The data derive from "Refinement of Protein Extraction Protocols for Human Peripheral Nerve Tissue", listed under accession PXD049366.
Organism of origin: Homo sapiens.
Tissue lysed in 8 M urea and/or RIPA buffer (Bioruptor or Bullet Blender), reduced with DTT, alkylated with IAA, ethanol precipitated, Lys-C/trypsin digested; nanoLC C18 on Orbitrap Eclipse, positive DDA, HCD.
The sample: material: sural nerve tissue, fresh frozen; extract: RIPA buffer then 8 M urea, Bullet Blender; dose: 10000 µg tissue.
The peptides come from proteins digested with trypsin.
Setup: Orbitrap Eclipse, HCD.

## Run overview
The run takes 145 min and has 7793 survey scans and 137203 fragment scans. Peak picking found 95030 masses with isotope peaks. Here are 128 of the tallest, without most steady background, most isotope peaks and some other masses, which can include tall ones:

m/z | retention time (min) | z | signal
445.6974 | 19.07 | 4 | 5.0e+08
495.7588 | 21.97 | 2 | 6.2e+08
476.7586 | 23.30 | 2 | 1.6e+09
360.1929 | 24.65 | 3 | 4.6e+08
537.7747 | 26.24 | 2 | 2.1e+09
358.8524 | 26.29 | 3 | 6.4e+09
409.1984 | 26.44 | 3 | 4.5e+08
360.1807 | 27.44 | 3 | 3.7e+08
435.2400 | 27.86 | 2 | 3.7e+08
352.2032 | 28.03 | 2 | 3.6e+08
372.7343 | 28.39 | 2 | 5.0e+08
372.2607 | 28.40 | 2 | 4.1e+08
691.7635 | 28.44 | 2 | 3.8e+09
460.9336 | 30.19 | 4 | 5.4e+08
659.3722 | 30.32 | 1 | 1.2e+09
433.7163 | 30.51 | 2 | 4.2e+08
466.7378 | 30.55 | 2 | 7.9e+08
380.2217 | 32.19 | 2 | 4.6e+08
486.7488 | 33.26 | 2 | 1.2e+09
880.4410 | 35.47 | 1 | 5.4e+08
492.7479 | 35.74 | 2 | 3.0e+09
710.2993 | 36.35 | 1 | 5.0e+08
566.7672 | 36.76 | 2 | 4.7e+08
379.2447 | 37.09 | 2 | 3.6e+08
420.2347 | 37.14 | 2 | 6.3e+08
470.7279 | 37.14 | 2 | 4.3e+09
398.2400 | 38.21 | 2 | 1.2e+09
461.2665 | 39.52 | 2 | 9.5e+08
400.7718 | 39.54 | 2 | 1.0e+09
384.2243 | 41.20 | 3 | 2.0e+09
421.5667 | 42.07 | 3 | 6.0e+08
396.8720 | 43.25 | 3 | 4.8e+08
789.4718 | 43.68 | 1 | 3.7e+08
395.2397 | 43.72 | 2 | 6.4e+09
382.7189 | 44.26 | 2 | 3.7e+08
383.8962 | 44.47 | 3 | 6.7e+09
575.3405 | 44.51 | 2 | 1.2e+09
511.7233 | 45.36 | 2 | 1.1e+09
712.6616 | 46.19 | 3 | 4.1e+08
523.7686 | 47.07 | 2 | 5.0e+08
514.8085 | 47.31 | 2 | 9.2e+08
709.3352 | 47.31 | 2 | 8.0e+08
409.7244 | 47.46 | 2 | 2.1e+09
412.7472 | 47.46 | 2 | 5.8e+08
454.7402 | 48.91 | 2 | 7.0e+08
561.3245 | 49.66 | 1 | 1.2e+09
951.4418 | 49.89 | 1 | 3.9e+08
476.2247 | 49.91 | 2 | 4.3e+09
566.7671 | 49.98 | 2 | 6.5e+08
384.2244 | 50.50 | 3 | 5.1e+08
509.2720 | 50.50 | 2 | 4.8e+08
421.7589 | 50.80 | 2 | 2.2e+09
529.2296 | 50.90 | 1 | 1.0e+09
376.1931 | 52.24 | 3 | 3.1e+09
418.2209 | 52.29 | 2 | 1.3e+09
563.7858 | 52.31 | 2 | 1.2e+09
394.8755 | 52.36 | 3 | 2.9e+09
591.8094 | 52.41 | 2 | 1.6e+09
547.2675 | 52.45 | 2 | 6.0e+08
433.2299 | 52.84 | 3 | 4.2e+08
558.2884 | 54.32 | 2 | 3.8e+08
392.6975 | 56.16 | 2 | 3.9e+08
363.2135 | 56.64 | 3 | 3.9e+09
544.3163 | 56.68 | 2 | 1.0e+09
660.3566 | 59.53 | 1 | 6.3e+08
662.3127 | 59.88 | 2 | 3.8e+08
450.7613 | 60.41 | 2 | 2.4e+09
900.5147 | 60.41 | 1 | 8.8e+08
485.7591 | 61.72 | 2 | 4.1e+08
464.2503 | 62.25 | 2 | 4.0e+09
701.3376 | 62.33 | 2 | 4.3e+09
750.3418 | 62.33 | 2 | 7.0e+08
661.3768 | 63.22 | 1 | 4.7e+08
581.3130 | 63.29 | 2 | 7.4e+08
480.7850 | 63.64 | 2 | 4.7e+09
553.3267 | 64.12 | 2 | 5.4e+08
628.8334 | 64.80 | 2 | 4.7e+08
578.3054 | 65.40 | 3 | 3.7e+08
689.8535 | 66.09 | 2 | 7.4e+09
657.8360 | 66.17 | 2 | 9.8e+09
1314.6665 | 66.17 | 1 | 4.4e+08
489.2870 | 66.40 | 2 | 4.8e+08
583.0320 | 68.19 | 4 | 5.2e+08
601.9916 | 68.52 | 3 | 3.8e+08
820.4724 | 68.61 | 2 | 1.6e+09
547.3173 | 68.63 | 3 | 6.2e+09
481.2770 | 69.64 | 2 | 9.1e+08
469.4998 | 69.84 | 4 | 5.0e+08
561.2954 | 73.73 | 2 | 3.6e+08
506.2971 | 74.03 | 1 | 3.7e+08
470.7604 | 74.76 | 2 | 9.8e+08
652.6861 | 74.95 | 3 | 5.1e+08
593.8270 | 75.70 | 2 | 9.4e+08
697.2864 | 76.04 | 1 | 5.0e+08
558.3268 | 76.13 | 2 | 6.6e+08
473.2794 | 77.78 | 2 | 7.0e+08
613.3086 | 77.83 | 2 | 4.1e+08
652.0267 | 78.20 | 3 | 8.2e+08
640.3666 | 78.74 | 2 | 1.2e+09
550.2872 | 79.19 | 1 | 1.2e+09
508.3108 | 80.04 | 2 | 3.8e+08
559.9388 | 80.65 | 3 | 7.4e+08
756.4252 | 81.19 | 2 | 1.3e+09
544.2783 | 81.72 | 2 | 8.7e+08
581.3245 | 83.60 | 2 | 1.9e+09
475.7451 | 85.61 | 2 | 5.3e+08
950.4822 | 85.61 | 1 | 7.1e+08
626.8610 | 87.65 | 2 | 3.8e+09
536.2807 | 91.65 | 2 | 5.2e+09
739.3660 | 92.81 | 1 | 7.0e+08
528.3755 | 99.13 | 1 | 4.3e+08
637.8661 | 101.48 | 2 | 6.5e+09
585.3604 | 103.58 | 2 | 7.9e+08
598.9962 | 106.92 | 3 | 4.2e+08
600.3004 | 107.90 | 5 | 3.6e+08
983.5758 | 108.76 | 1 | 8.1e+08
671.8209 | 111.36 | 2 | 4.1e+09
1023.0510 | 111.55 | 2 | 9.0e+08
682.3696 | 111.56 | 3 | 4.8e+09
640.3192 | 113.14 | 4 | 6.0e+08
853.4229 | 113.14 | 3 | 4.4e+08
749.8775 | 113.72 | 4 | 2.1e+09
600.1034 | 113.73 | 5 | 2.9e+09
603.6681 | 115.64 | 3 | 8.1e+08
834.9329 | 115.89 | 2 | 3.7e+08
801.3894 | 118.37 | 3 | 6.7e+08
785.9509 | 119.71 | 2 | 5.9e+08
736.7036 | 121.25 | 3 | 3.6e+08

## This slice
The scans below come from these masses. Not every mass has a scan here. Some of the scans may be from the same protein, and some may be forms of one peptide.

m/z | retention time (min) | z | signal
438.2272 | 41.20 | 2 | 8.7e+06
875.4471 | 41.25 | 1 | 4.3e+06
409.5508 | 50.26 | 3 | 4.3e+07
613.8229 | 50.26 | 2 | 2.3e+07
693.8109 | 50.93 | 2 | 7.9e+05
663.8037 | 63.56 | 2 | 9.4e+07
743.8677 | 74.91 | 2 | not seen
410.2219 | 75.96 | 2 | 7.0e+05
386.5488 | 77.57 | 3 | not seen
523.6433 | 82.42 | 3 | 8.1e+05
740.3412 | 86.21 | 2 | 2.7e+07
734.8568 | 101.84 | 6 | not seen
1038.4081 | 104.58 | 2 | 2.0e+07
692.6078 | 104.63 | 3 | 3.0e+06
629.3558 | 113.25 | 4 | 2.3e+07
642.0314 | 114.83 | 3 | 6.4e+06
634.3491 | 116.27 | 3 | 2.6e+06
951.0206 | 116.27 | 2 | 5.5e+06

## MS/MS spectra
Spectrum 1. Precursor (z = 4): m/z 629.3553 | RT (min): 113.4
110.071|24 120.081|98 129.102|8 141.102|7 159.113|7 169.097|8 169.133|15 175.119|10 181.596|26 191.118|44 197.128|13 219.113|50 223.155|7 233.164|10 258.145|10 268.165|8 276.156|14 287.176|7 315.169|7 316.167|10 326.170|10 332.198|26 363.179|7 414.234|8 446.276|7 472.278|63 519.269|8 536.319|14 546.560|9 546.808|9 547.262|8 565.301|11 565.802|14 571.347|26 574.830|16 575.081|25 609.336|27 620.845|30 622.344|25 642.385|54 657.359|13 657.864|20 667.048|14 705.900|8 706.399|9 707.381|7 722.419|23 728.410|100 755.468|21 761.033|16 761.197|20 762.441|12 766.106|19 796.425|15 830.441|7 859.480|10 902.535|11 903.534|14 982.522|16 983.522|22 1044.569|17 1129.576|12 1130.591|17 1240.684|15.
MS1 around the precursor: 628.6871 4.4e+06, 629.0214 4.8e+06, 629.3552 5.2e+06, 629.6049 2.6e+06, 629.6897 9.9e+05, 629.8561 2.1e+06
Match: FALPSPQHILGLPVGQHIYLSAR
Estimated confidence: 0.99
Close rivals: -
Fragment assignments:
110.07 → H immonium
120.08 → F immonium
169.13 → internal PV-CO
175.12 → y1
191.12 → a2
197.13 → internal PV
219.11 → b2
268.17 → internal GLP
316.17 → y3-NH3
332.20 → b3
363.18 → internal PQH
414.23 → y11+++
446.28 → y4
519.27 → internal PVGQH
546.56 → y20++++
546.81 → y20++++ isotope
547.26 → internal PSPQH
574.83 → y21++++
575.08 → y21++++ isotope
609.34 → y5
620.85 → y11++
667.05 → y18+++
705.90 → y13++
706.40 → y13++ isotope
722.42 → y6
728.41 → y20+++
762.44 → y14++
766.11 → y21+++
859.48 → y7
1044.57 → y9
1240.68 → y11
Likely interfering peptide: VSVQLEASPAFLAVPVEK (3+), giving y2 276.16, y4 472.28, y5 571.35, y6 642.39, y7 755.47, y8 902.54, b10 982.52

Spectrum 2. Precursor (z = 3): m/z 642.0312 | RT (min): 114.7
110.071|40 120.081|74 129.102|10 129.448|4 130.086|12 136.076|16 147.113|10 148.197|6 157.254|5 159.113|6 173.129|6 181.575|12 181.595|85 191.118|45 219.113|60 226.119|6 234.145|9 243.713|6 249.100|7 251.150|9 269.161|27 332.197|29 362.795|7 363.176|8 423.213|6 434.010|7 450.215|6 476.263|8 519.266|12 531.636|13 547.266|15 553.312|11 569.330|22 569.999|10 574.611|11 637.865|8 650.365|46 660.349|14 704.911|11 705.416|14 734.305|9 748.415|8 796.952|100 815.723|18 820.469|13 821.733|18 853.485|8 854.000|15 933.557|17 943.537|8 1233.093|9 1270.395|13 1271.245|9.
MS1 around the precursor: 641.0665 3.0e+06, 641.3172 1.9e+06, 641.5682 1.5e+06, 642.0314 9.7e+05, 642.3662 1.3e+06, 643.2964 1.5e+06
Relative to scan 1, this peptide measures about 590.32 Da lighter. Recurring here: scan 1's b2 and b3. Shifted by that mass, divided by the ion's charge: scan 1's y7 to 269.16 (y2 here), y11 to 650.37 (y6 here), y20+++ to 531.64 (y15+++ here), y21+++ to 569.33 (y16+++ here).
Match: FALPSPQHILGLPVGQHI
Estimated confidence: 0.99
Close rivals: -
Fragment assignments:
110.07 → H immonium
120.08 → F immonium
191.12 → a2
219.11 → b2
226.12 → internal PQ
251.15 → y2-H2O
269.16 → y2
332.20 → b3
363.18 → internal PQH
476.26 → internal PQHI
519.27 → internal PVGQH
531.64 → y15+++
547.27 → internal PSPQH
553.31 → y5
569.33 → y16+++
637.87 → b12++
650.37 → y6
660.35 → internal PSPQHI
704.91 → y13++
705.42 → y13++ isotope
748.42 → y14++
796.95 → y15++
820.47 → y8
853.49 → y16++
933.56 → y9

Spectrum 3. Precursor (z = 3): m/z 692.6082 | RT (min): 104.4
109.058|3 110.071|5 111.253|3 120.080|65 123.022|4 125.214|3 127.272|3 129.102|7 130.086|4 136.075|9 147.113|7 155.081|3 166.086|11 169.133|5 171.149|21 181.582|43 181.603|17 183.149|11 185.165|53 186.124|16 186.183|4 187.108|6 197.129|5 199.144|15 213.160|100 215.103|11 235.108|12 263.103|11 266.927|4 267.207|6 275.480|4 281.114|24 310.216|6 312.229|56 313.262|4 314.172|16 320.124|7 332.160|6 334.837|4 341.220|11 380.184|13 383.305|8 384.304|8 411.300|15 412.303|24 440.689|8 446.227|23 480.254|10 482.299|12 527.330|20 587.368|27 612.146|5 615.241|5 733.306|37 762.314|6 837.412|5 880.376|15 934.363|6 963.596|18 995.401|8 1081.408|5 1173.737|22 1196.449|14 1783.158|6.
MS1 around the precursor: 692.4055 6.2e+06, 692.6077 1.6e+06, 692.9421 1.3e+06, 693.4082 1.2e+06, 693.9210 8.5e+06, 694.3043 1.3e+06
Match: AGGDAGDAFDGFDFGDDPSDK
Estimated confidence: 0.90
Close rivals: -
Fragment assignments:
120.08 → F immonium
129.10 → y1-H2O
130.09 → y1-NH3
147.11 → y1
166.09 → y3-H2O++
215.10 → y4-NH3++
320.12 → internal FDG
440.69 → y8++
446.23 → y4
615.24 → b8
733.31 → y7
762.31 → b9
880.38 → y8
934.36 → b11
995.40 → y9
1081.41 → b12
1196.45 → b13

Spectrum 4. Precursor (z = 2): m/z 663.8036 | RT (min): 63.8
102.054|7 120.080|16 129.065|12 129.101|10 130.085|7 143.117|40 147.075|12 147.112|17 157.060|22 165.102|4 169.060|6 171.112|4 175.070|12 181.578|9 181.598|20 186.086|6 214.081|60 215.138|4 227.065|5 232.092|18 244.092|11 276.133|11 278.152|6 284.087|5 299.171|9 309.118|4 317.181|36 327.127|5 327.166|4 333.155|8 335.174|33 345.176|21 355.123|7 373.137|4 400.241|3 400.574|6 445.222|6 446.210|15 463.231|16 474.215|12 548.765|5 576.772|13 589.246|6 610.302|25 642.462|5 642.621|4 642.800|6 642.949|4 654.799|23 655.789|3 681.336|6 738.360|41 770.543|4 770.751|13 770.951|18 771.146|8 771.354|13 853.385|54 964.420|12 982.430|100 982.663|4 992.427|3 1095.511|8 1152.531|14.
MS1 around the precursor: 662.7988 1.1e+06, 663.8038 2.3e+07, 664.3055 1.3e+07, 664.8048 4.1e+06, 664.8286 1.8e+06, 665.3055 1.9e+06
Match: none found

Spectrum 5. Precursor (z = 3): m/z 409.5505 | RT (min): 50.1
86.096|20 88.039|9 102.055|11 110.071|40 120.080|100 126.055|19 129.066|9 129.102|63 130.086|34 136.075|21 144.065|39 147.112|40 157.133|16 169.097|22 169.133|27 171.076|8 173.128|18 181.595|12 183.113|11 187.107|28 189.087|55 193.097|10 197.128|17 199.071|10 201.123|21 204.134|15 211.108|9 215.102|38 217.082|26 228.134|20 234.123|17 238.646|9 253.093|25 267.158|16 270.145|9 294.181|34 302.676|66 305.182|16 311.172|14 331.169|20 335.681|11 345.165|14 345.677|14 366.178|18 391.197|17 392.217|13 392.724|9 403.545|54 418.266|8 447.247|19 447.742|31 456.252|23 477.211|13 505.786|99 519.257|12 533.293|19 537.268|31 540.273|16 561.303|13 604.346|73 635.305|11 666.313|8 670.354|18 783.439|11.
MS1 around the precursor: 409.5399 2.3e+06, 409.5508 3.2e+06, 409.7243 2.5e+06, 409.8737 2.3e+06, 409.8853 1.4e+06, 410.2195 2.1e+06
Match: DTVQIHDITGK
Estimated confidence: 0.99
Close rivals: -
Fragment assignments:
86.10 → L/I immonium
88.04 → a1
110.07 → H immonium
129.10 → y1-H2O
130.09 → y1-NH3
147.11 → y1
187.11 → y2-NH3
189.09 → a2
199.07 → b2-H2O
201.12 → y4-NH3++
204.13 → y2
217.08 → b2
228.13 → internal VQ
253.09 → internal HD
305.18 → y3
335.68 → y6++
366.18 → internal IHD
392.22 → y7++
403.55 → parent-H2O+++
418.27 → y4
447.25 → y8-H2O++
447.74 → y8-NH3++
456.25 → y8++
505.79 → y9++
533.29 → y5
540.27 → b5-NH3
670.35 → y6
783.44 → y7

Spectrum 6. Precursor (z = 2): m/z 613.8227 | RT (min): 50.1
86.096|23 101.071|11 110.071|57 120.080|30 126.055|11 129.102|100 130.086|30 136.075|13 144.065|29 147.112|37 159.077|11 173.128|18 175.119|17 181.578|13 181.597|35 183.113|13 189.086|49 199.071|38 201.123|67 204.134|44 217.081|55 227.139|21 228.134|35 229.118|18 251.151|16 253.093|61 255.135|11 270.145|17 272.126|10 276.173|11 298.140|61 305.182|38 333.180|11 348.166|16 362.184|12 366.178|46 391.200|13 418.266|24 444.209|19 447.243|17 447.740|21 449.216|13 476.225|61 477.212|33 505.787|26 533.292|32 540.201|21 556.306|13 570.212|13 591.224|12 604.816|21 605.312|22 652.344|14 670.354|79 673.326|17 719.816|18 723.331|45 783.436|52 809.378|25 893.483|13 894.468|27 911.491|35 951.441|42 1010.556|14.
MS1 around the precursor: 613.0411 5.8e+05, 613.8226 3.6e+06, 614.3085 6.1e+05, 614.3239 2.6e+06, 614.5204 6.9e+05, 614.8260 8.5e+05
The same neutral mass as scan 5, in a different charge state and at about the same time. Recurring here: scan 5's y1, y2, y3, y4, y5, y6, y7 and y9++.
Match: DTVQIHDITGK
Estimated confidence: 0.99
Close rivals: -
Fragment assignments:
86.10 → L/I immonium
101.07 → Q immonium
110.07 → H immonium
129.10 → y1-H2O
130.09 → y1-NH3
147.11 → y1
159.08 → internal TG
173.13 → internal TV-CO
183.11 → internal TV-H2O
189.09 → a2
199.07 → b2-H2O
201.12 → internal TV
204.13 → y2
217.08 → b2
228.13 → internal VQ
229.12 → internal DI
251.15 → internal IH
253.09 → internal HD
298.14 → b3-H2O
305.18 → y3
366.18 → internal IHD
418.27 → y4
444.21 → b4
447.24 → y8-H2O++
447.74 → y8-NH3++
505.79 → y9++
533.29 → y5
556.31 → y10++
604.82 → parent-H2O++
605.31 → parent-NH3++
652.34 → y6-H2O
670.35 → y6
783.44 → y7
809.38 → b7
893.48 → y8-H2O
894.47 → y8-NH3
911.49 → y8
1010.56 → y9

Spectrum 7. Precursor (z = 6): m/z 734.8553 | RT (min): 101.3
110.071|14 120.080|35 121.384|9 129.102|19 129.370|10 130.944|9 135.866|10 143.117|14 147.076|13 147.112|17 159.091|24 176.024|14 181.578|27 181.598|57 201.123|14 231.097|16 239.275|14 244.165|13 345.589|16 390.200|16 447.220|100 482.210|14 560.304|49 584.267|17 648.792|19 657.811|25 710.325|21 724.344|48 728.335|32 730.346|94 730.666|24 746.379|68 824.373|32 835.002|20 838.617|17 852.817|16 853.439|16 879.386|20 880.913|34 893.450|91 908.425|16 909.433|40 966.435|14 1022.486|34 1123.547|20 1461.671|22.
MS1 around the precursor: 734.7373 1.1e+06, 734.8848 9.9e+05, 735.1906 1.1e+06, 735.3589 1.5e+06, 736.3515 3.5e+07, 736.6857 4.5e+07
Match: KSVEVNFTESLLRMAADDVEEYMIERPEPEFQDLNEK selected as M+3
Estimated confidence: 0.60
Close rivals: -
Fragment assignments:
120.08 → F immonium
129.10 → y1-H2O
147.11 → y1
390.20 → y3
447.22 → y7++
730.35 → internal PEFQDL
746.38 → y6
853.44 → b15++
893.45 → y7
1022.49 → y8

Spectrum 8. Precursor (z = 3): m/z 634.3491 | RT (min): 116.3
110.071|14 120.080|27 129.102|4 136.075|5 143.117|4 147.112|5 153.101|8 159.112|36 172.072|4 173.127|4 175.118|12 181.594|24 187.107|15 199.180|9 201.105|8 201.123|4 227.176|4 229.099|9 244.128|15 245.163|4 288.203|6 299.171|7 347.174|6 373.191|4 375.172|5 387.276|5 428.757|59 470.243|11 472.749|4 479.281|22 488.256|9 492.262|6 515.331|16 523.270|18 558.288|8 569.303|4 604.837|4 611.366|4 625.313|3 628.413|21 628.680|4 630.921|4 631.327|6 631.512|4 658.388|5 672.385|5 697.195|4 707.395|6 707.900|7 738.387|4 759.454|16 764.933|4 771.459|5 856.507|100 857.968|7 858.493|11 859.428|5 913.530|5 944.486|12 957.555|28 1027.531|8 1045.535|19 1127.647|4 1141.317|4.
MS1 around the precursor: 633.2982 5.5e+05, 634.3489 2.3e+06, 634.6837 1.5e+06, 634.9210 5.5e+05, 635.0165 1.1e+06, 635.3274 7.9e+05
Match: SVGMIAGGTGITPMLQVIR
Estimated confidence: 0.99
Close rivals: -
Fragment assignments:
159.11 → a2
175.12 → y1
187.11 → b2
201.11 → internal PM-CO
229.10 → internal PM
244.13 → b3
288.20 → y2
299.17 → internal IAGG
347.17 → a4
373.19 → internal MLQ
375.17 → b4
387.28 → y3
428.76 → y7++
470.24 → b5-H2O
479.28 → y8++
488.26 → b5
515.33 → y4
628.41 → y5
628.68 → parent-NH3+++
707.40 → y14++
707.90 → y14++ isotope
759.45 → y6
856.51 → y7
857.97 → y17++
944.49 → b11
957.56 → y8
1027.53 → b12-H2O
1045.54 → b12
1127.65 → y10

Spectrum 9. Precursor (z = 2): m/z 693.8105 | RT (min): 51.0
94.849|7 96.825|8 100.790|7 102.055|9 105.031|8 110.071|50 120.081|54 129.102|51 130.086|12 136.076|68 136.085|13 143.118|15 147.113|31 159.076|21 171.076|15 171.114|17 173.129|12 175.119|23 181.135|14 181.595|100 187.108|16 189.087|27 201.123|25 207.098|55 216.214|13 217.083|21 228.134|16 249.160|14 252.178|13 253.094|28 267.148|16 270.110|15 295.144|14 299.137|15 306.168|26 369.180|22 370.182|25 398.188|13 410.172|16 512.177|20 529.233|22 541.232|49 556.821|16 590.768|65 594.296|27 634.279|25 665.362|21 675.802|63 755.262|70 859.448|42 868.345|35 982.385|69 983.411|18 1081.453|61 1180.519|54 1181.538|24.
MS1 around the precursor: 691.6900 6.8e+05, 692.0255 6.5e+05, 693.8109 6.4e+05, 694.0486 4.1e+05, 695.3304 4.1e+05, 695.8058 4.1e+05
Match: HDSGDQDINVVST
Estimated confidence: 0.99
Close rivals: -
Fragment assignments:
102.06 → y1-H2O
110.07 → H immonium
189.09 → y2-H2O
207.10 → y2
253.09 → b2
306.17 → y3
512.18 → b5
541.23 → b10++
590.77 → b11++
634.28 → b12++
755.26 → b7
868.35 → b8
982.39 → b9
1081.45 → b10
1180.52 → b11

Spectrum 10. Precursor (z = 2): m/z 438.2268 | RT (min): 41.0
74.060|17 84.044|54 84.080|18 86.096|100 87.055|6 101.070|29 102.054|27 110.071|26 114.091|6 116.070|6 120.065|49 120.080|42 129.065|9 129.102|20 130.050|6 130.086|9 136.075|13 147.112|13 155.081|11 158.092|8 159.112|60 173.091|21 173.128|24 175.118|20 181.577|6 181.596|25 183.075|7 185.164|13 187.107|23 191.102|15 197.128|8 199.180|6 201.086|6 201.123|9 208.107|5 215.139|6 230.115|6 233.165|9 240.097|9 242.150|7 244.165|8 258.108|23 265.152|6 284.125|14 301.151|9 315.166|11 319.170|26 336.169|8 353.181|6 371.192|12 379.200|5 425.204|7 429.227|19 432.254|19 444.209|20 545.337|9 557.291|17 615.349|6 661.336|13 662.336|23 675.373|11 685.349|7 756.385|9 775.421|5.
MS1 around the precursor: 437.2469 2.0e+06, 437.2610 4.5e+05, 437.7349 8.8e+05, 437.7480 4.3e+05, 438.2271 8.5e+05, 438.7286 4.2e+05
Match: SVQEIQAT
Estimated confidence: 0.99
Close rivals: -
Fragment assignments:
74.06 → T immonium
84.04 → E-H2O immonium
86.10 → L/I immonium
101.07 → Q immonium
102.05 → y1-H2O
120.07 → y1
159.11 → a2
173.09 → y2-H2O
187.11 → b2
191.10 → y2
301.15 → y3-H2O
315.17 → b3
353.18 → internal QEI-H2O
371.19 → internal QEI
444.21 → b4
557.29 → b5
685.35 → b6
756.39 → b7

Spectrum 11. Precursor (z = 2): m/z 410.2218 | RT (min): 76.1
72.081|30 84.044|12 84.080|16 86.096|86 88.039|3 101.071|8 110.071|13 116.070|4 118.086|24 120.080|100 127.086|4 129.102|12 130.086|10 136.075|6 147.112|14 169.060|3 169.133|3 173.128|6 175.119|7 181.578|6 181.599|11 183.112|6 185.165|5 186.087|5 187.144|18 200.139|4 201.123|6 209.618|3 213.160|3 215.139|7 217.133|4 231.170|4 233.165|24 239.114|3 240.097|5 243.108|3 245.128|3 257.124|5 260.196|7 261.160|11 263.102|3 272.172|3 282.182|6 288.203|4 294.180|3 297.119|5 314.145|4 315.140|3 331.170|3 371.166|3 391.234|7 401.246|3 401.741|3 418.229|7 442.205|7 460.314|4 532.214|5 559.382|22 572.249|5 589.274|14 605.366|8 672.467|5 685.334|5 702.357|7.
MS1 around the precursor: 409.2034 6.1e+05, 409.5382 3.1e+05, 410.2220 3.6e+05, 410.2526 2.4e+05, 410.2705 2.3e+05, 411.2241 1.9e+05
Match: ANQQFLV
Estimated confidence: 0.95
Close rivals: -
Fragment assignments:
72.08 → V immonium
84.04 → Q-NH3 immonium
86.10 → L/I immonium
101.07 → Q immonium
118.09 → y1
120.08 → F immonium
169.06 → b2-NH3
186.09 → b2
213.16 → y2-H2O
231.17 → y2
233.17 → internal FL-CO
243.11 → internal NQ
257.12 → internal QQ
261.16 → internal FL
297.12 → b3-NH3
314.15 → b3
371.17 → internal NQQ
442.21 → b4
572.25 → b5-NH3
589.27 → b5
685.33 → b6-NH3
702.36 → b6

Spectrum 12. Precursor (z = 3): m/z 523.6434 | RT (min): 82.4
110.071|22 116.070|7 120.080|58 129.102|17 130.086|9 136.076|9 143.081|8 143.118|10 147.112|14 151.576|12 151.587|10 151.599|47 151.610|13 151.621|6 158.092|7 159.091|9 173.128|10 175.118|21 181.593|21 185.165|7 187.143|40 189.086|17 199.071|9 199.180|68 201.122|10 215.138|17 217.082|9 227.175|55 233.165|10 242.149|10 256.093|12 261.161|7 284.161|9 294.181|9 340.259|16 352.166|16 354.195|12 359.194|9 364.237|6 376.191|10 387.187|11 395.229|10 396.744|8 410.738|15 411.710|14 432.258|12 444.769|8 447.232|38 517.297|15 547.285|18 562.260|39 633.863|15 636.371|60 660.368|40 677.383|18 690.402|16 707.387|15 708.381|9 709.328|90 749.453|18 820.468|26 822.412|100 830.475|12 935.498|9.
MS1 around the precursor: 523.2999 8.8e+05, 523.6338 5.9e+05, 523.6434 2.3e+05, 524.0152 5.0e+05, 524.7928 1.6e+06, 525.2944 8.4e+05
Match: LIHQTNLILQTFK
Estimated confidence: 0.99
Close rivals: -
Fragment assignments:
110.07 → H immonium
120.08 → F immonium
129.10 → y1-H2O
130.09 → y1-NH3
147.11 → y1
199.18 → a2
227.18 → b2
294.18 → y2
340.26 → internal LIL
354.20 → b6++
364.24 → b3
395.23 → y3
410.74 → b7++
636.37 → y5
707.39 → b6
749.45 → y6
820.47 → b7

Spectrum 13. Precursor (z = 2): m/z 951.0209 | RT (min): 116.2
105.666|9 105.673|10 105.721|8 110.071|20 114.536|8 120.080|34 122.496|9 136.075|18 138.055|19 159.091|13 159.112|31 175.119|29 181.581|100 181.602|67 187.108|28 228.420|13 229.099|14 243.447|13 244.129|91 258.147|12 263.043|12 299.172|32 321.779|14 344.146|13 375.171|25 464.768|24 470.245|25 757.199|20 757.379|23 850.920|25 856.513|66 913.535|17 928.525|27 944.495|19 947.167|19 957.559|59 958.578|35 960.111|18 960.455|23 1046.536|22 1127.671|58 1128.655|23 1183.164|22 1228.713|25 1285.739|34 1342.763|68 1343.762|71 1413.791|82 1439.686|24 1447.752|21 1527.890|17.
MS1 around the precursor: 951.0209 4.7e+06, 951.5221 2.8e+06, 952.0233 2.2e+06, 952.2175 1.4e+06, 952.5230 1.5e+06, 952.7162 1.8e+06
The same neutral mass as scan 8, at another charge and at about the same time. The peaks in common include scan 8's b2, b3, b4, b11, y1, y7, y8 and y10.
Match: SVGMIAGGTGITPMLQVIR
Estimated confidence: 0.99
Close rivals: -
Fragment assignments:
159.11 → a2
175.12 → y1
187.11 → b2
244.13 → b3
299.17 → internal IAGG
375.17 → b4
470.25 → b5-H2O
856.51 → y7
944.50 → b11
957.56 → y8
1127.67 → y10
1228.71 → y11
1285.74 → y12
1342.76 → y13
1343.76 → y13 isotope
1413.79 → y14

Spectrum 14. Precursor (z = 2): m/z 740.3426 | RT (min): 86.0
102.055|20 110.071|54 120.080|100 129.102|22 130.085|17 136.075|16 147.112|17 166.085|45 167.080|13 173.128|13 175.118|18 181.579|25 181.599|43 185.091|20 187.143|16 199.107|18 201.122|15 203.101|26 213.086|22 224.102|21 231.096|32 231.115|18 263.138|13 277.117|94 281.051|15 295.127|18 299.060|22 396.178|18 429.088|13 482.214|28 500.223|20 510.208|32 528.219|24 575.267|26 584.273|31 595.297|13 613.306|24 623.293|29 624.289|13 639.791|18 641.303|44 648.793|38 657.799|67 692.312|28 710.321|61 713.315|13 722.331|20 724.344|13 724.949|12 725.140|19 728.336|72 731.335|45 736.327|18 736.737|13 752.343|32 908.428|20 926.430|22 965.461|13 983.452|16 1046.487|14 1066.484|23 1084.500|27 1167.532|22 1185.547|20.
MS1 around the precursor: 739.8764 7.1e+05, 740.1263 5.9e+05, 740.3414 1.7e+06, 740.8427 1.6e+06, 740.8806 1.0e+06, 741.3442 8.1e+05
Match: EGFGHLSPTGTTEF
Estimated confidence: 0.99
Close rivals: -
Fragment assignments:
102.06 → a1
110.07 → H immonium
120.08 → F immonium
166.09 → y1
167.08 → internal SP-H2O
173.13 → internal LS-CO
185.09 → internal SP
199.11 → internal PT
201.12 → internal LS
203.10 → internal TT
213.09 → internal TE-H2O
231.10 → internal TE
277.12 → y2-H2O
295.13 → y2
396.18 → y3
500.22 → a5
510.21 → b5-H2O
528.22 → b5
584.27 → b12-H2O++
613.31 → a6
623.29 → b6-H2O
641.30 → b6
648.79 → b13-H2O++
657.80 → b13++
710.32 → b7-H2O
728.34 → b7
731.34 → parent-H2O++
752.34 → y7
908.43 → b9-H2O
926.43 → b9
983.45 → b10
1066.48 → b11-H2O
1084.50 → b11
1167.53 → b12-H2O
1185.55 → b12

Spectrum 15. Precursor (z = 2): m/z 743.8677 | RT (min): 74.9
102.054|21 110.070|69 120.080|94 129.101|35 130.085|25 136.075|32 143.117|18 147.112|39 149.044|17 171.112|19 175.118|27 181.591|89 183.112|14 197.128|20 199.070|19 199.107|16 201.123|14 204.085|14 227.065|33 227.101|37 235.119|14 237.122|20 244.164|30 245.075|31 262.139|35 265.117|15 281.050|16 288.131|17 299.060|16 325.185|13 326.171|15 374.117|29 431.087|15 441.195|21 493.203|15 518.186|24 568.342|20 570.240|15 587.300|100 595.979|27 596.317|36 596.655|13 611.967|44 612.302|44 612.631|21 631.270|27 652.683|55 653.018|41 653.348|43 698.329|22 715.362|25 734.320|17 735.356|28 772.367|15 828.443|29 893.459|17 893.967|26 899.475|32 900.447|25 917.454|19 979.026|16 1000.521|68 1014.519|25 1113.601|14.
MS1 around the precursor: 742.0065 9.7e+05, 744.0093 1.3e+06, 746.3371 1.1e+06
Match: EDEITALQPEVDK
Estimated confidence: 0.99
Close rivals: -
Fragment assignments:
102.05 → a1
129.10 → y1-H2O
130.09 → y1-NH3
147.11 → y1
227.07 → b2-H2O
245.08 → b2
262.14 → y2
326.17 → internal PEV
374.12 → b3
441.20 → internal PEVD
570.24 → b5-H2O
587.30 → y5
698.33 → y6-NH3
715.36 → y6
735.36 → parent-NH3++
772.37 → b7
828.44 → y7
899.48 → y8
1000.52 → y9
1113.60 → y10

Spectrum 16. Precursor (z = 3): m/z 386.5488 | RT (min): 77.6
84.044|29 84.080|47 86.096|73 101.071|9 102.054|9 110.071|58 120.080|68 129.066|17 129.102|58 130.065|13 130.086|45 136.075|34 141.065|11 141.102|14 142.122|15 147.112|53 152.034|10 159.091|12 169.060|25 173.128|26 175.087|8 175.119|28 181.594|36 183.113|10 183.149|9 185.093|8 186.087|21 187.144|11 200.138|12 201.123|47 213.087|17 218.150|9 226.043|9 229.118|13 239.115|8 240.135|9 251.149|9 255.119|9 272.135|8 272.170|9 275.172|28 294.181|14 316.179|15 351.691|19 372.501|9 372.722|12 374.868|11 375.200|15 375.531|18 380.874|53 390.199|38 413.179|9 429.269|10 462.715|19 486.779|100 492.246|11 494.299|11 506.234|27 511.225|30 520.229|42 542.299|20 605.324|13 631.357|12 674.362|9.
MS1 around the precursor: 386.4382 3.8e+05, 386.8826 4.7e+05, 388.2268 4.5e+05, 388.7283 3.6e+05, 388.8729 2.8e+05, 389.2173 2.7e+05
Match: GQDLLHTVFK
Estimated confidence: 0.99
Close rivals: -
Fragment assignments:
84.04 → Q-NH3 immonium
84.08 → K-NH3 immonium
86.10 → L/I immonium
101.07 → Q immonium
110.07 → H immonium
120.08 → F immonium
129.10 → y1-H2O
130.09 → y1-NH3
147.11 → y1
169.06 → b2-NH3
173.13 → internal TV-CO
183.11 → internal TV-H2O
186.09 → b2
201.12 → internal TV
229.12 → internal DL
239.12 → internal HT
251.15 → internal LH
294.18 → y2
316.18 → y5++
372.72 → y6++
380.87 → parent-NH3+++
429.27 → y7++
486.78 → y8++
494.30 → y4
542.30 → y9-NH3++
631.36 → y5

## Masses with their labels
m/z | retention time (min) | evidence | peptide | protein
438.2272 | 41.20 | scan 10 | SVQEIQAT | ORM1 (or a close relative)
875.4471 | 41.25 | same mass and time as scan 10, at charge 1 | SVQEIQAT | ORM1 (or a close relative)
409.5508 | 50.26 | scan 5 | DTVQIHDITGK | FGG
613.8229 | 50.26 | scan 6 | DTVQIHDITGK | FGG
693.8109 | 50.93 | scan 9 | HDSGDQDINVVST | NT5E
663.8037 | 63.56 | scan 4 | unknown | -
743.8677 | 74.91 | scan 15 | EDEITALQPEVDK | NT5E
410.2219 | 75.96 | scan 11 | ANQQFLV | FGG
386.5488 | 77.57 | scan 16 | GQDLLHTVFK | NAMPT
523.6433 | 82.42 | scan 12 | LIHQTNLILQTFK | PDCD10
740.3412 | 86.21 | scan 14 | EGFGHLSPTGTTEF | FGG
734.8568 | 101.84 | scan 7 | KSVEVNFTESLLRMAADDVEEYMIERPEPEFQDLNEK selected as M+3 (uncertain) | PDCD10, if the peptide is right
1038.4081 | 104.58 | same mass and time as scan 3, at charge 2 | AGGDAGDAFDGFDFGDDPSDK | FGG
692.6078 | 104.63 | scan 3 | AGGDAGDAFDGFDFGDDPSDK | FGG
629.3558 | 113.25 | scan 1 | FALPSPQHILGLPVGQHIYLSAR | CYB5R3
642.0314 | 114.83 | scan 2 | FALPSPQHILGLPVGQHI | CYB5R3
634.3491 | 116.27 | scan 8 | SVGMIAGGTGITPMLQVIR | CYB5R3
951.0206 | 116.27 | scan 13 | SVGMIAGGTGITPMLQVIR | CYB5R3

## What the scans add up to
- Scans 1, 2, 8 and 13: 3 peptides of NADH-cytochrome b5 reductase 3 (CYB5R3, P00387). These scans cover residues 62-84 and 174-192 of its 301 residues.
- Scans 3, 5, 6, 11 and 14: 4 peptides of Fibrinogen gamma chain (FGG, P02679). These scans cover residues 167-177, 200-206, 239-252 and 308-328 of its 453 residues.
- Scans 9 and 15: 2 peptides of 5'-nucleotidase (NT5E, P21589). These scans cover residues 194-206 and 518-530 of its 574 residues.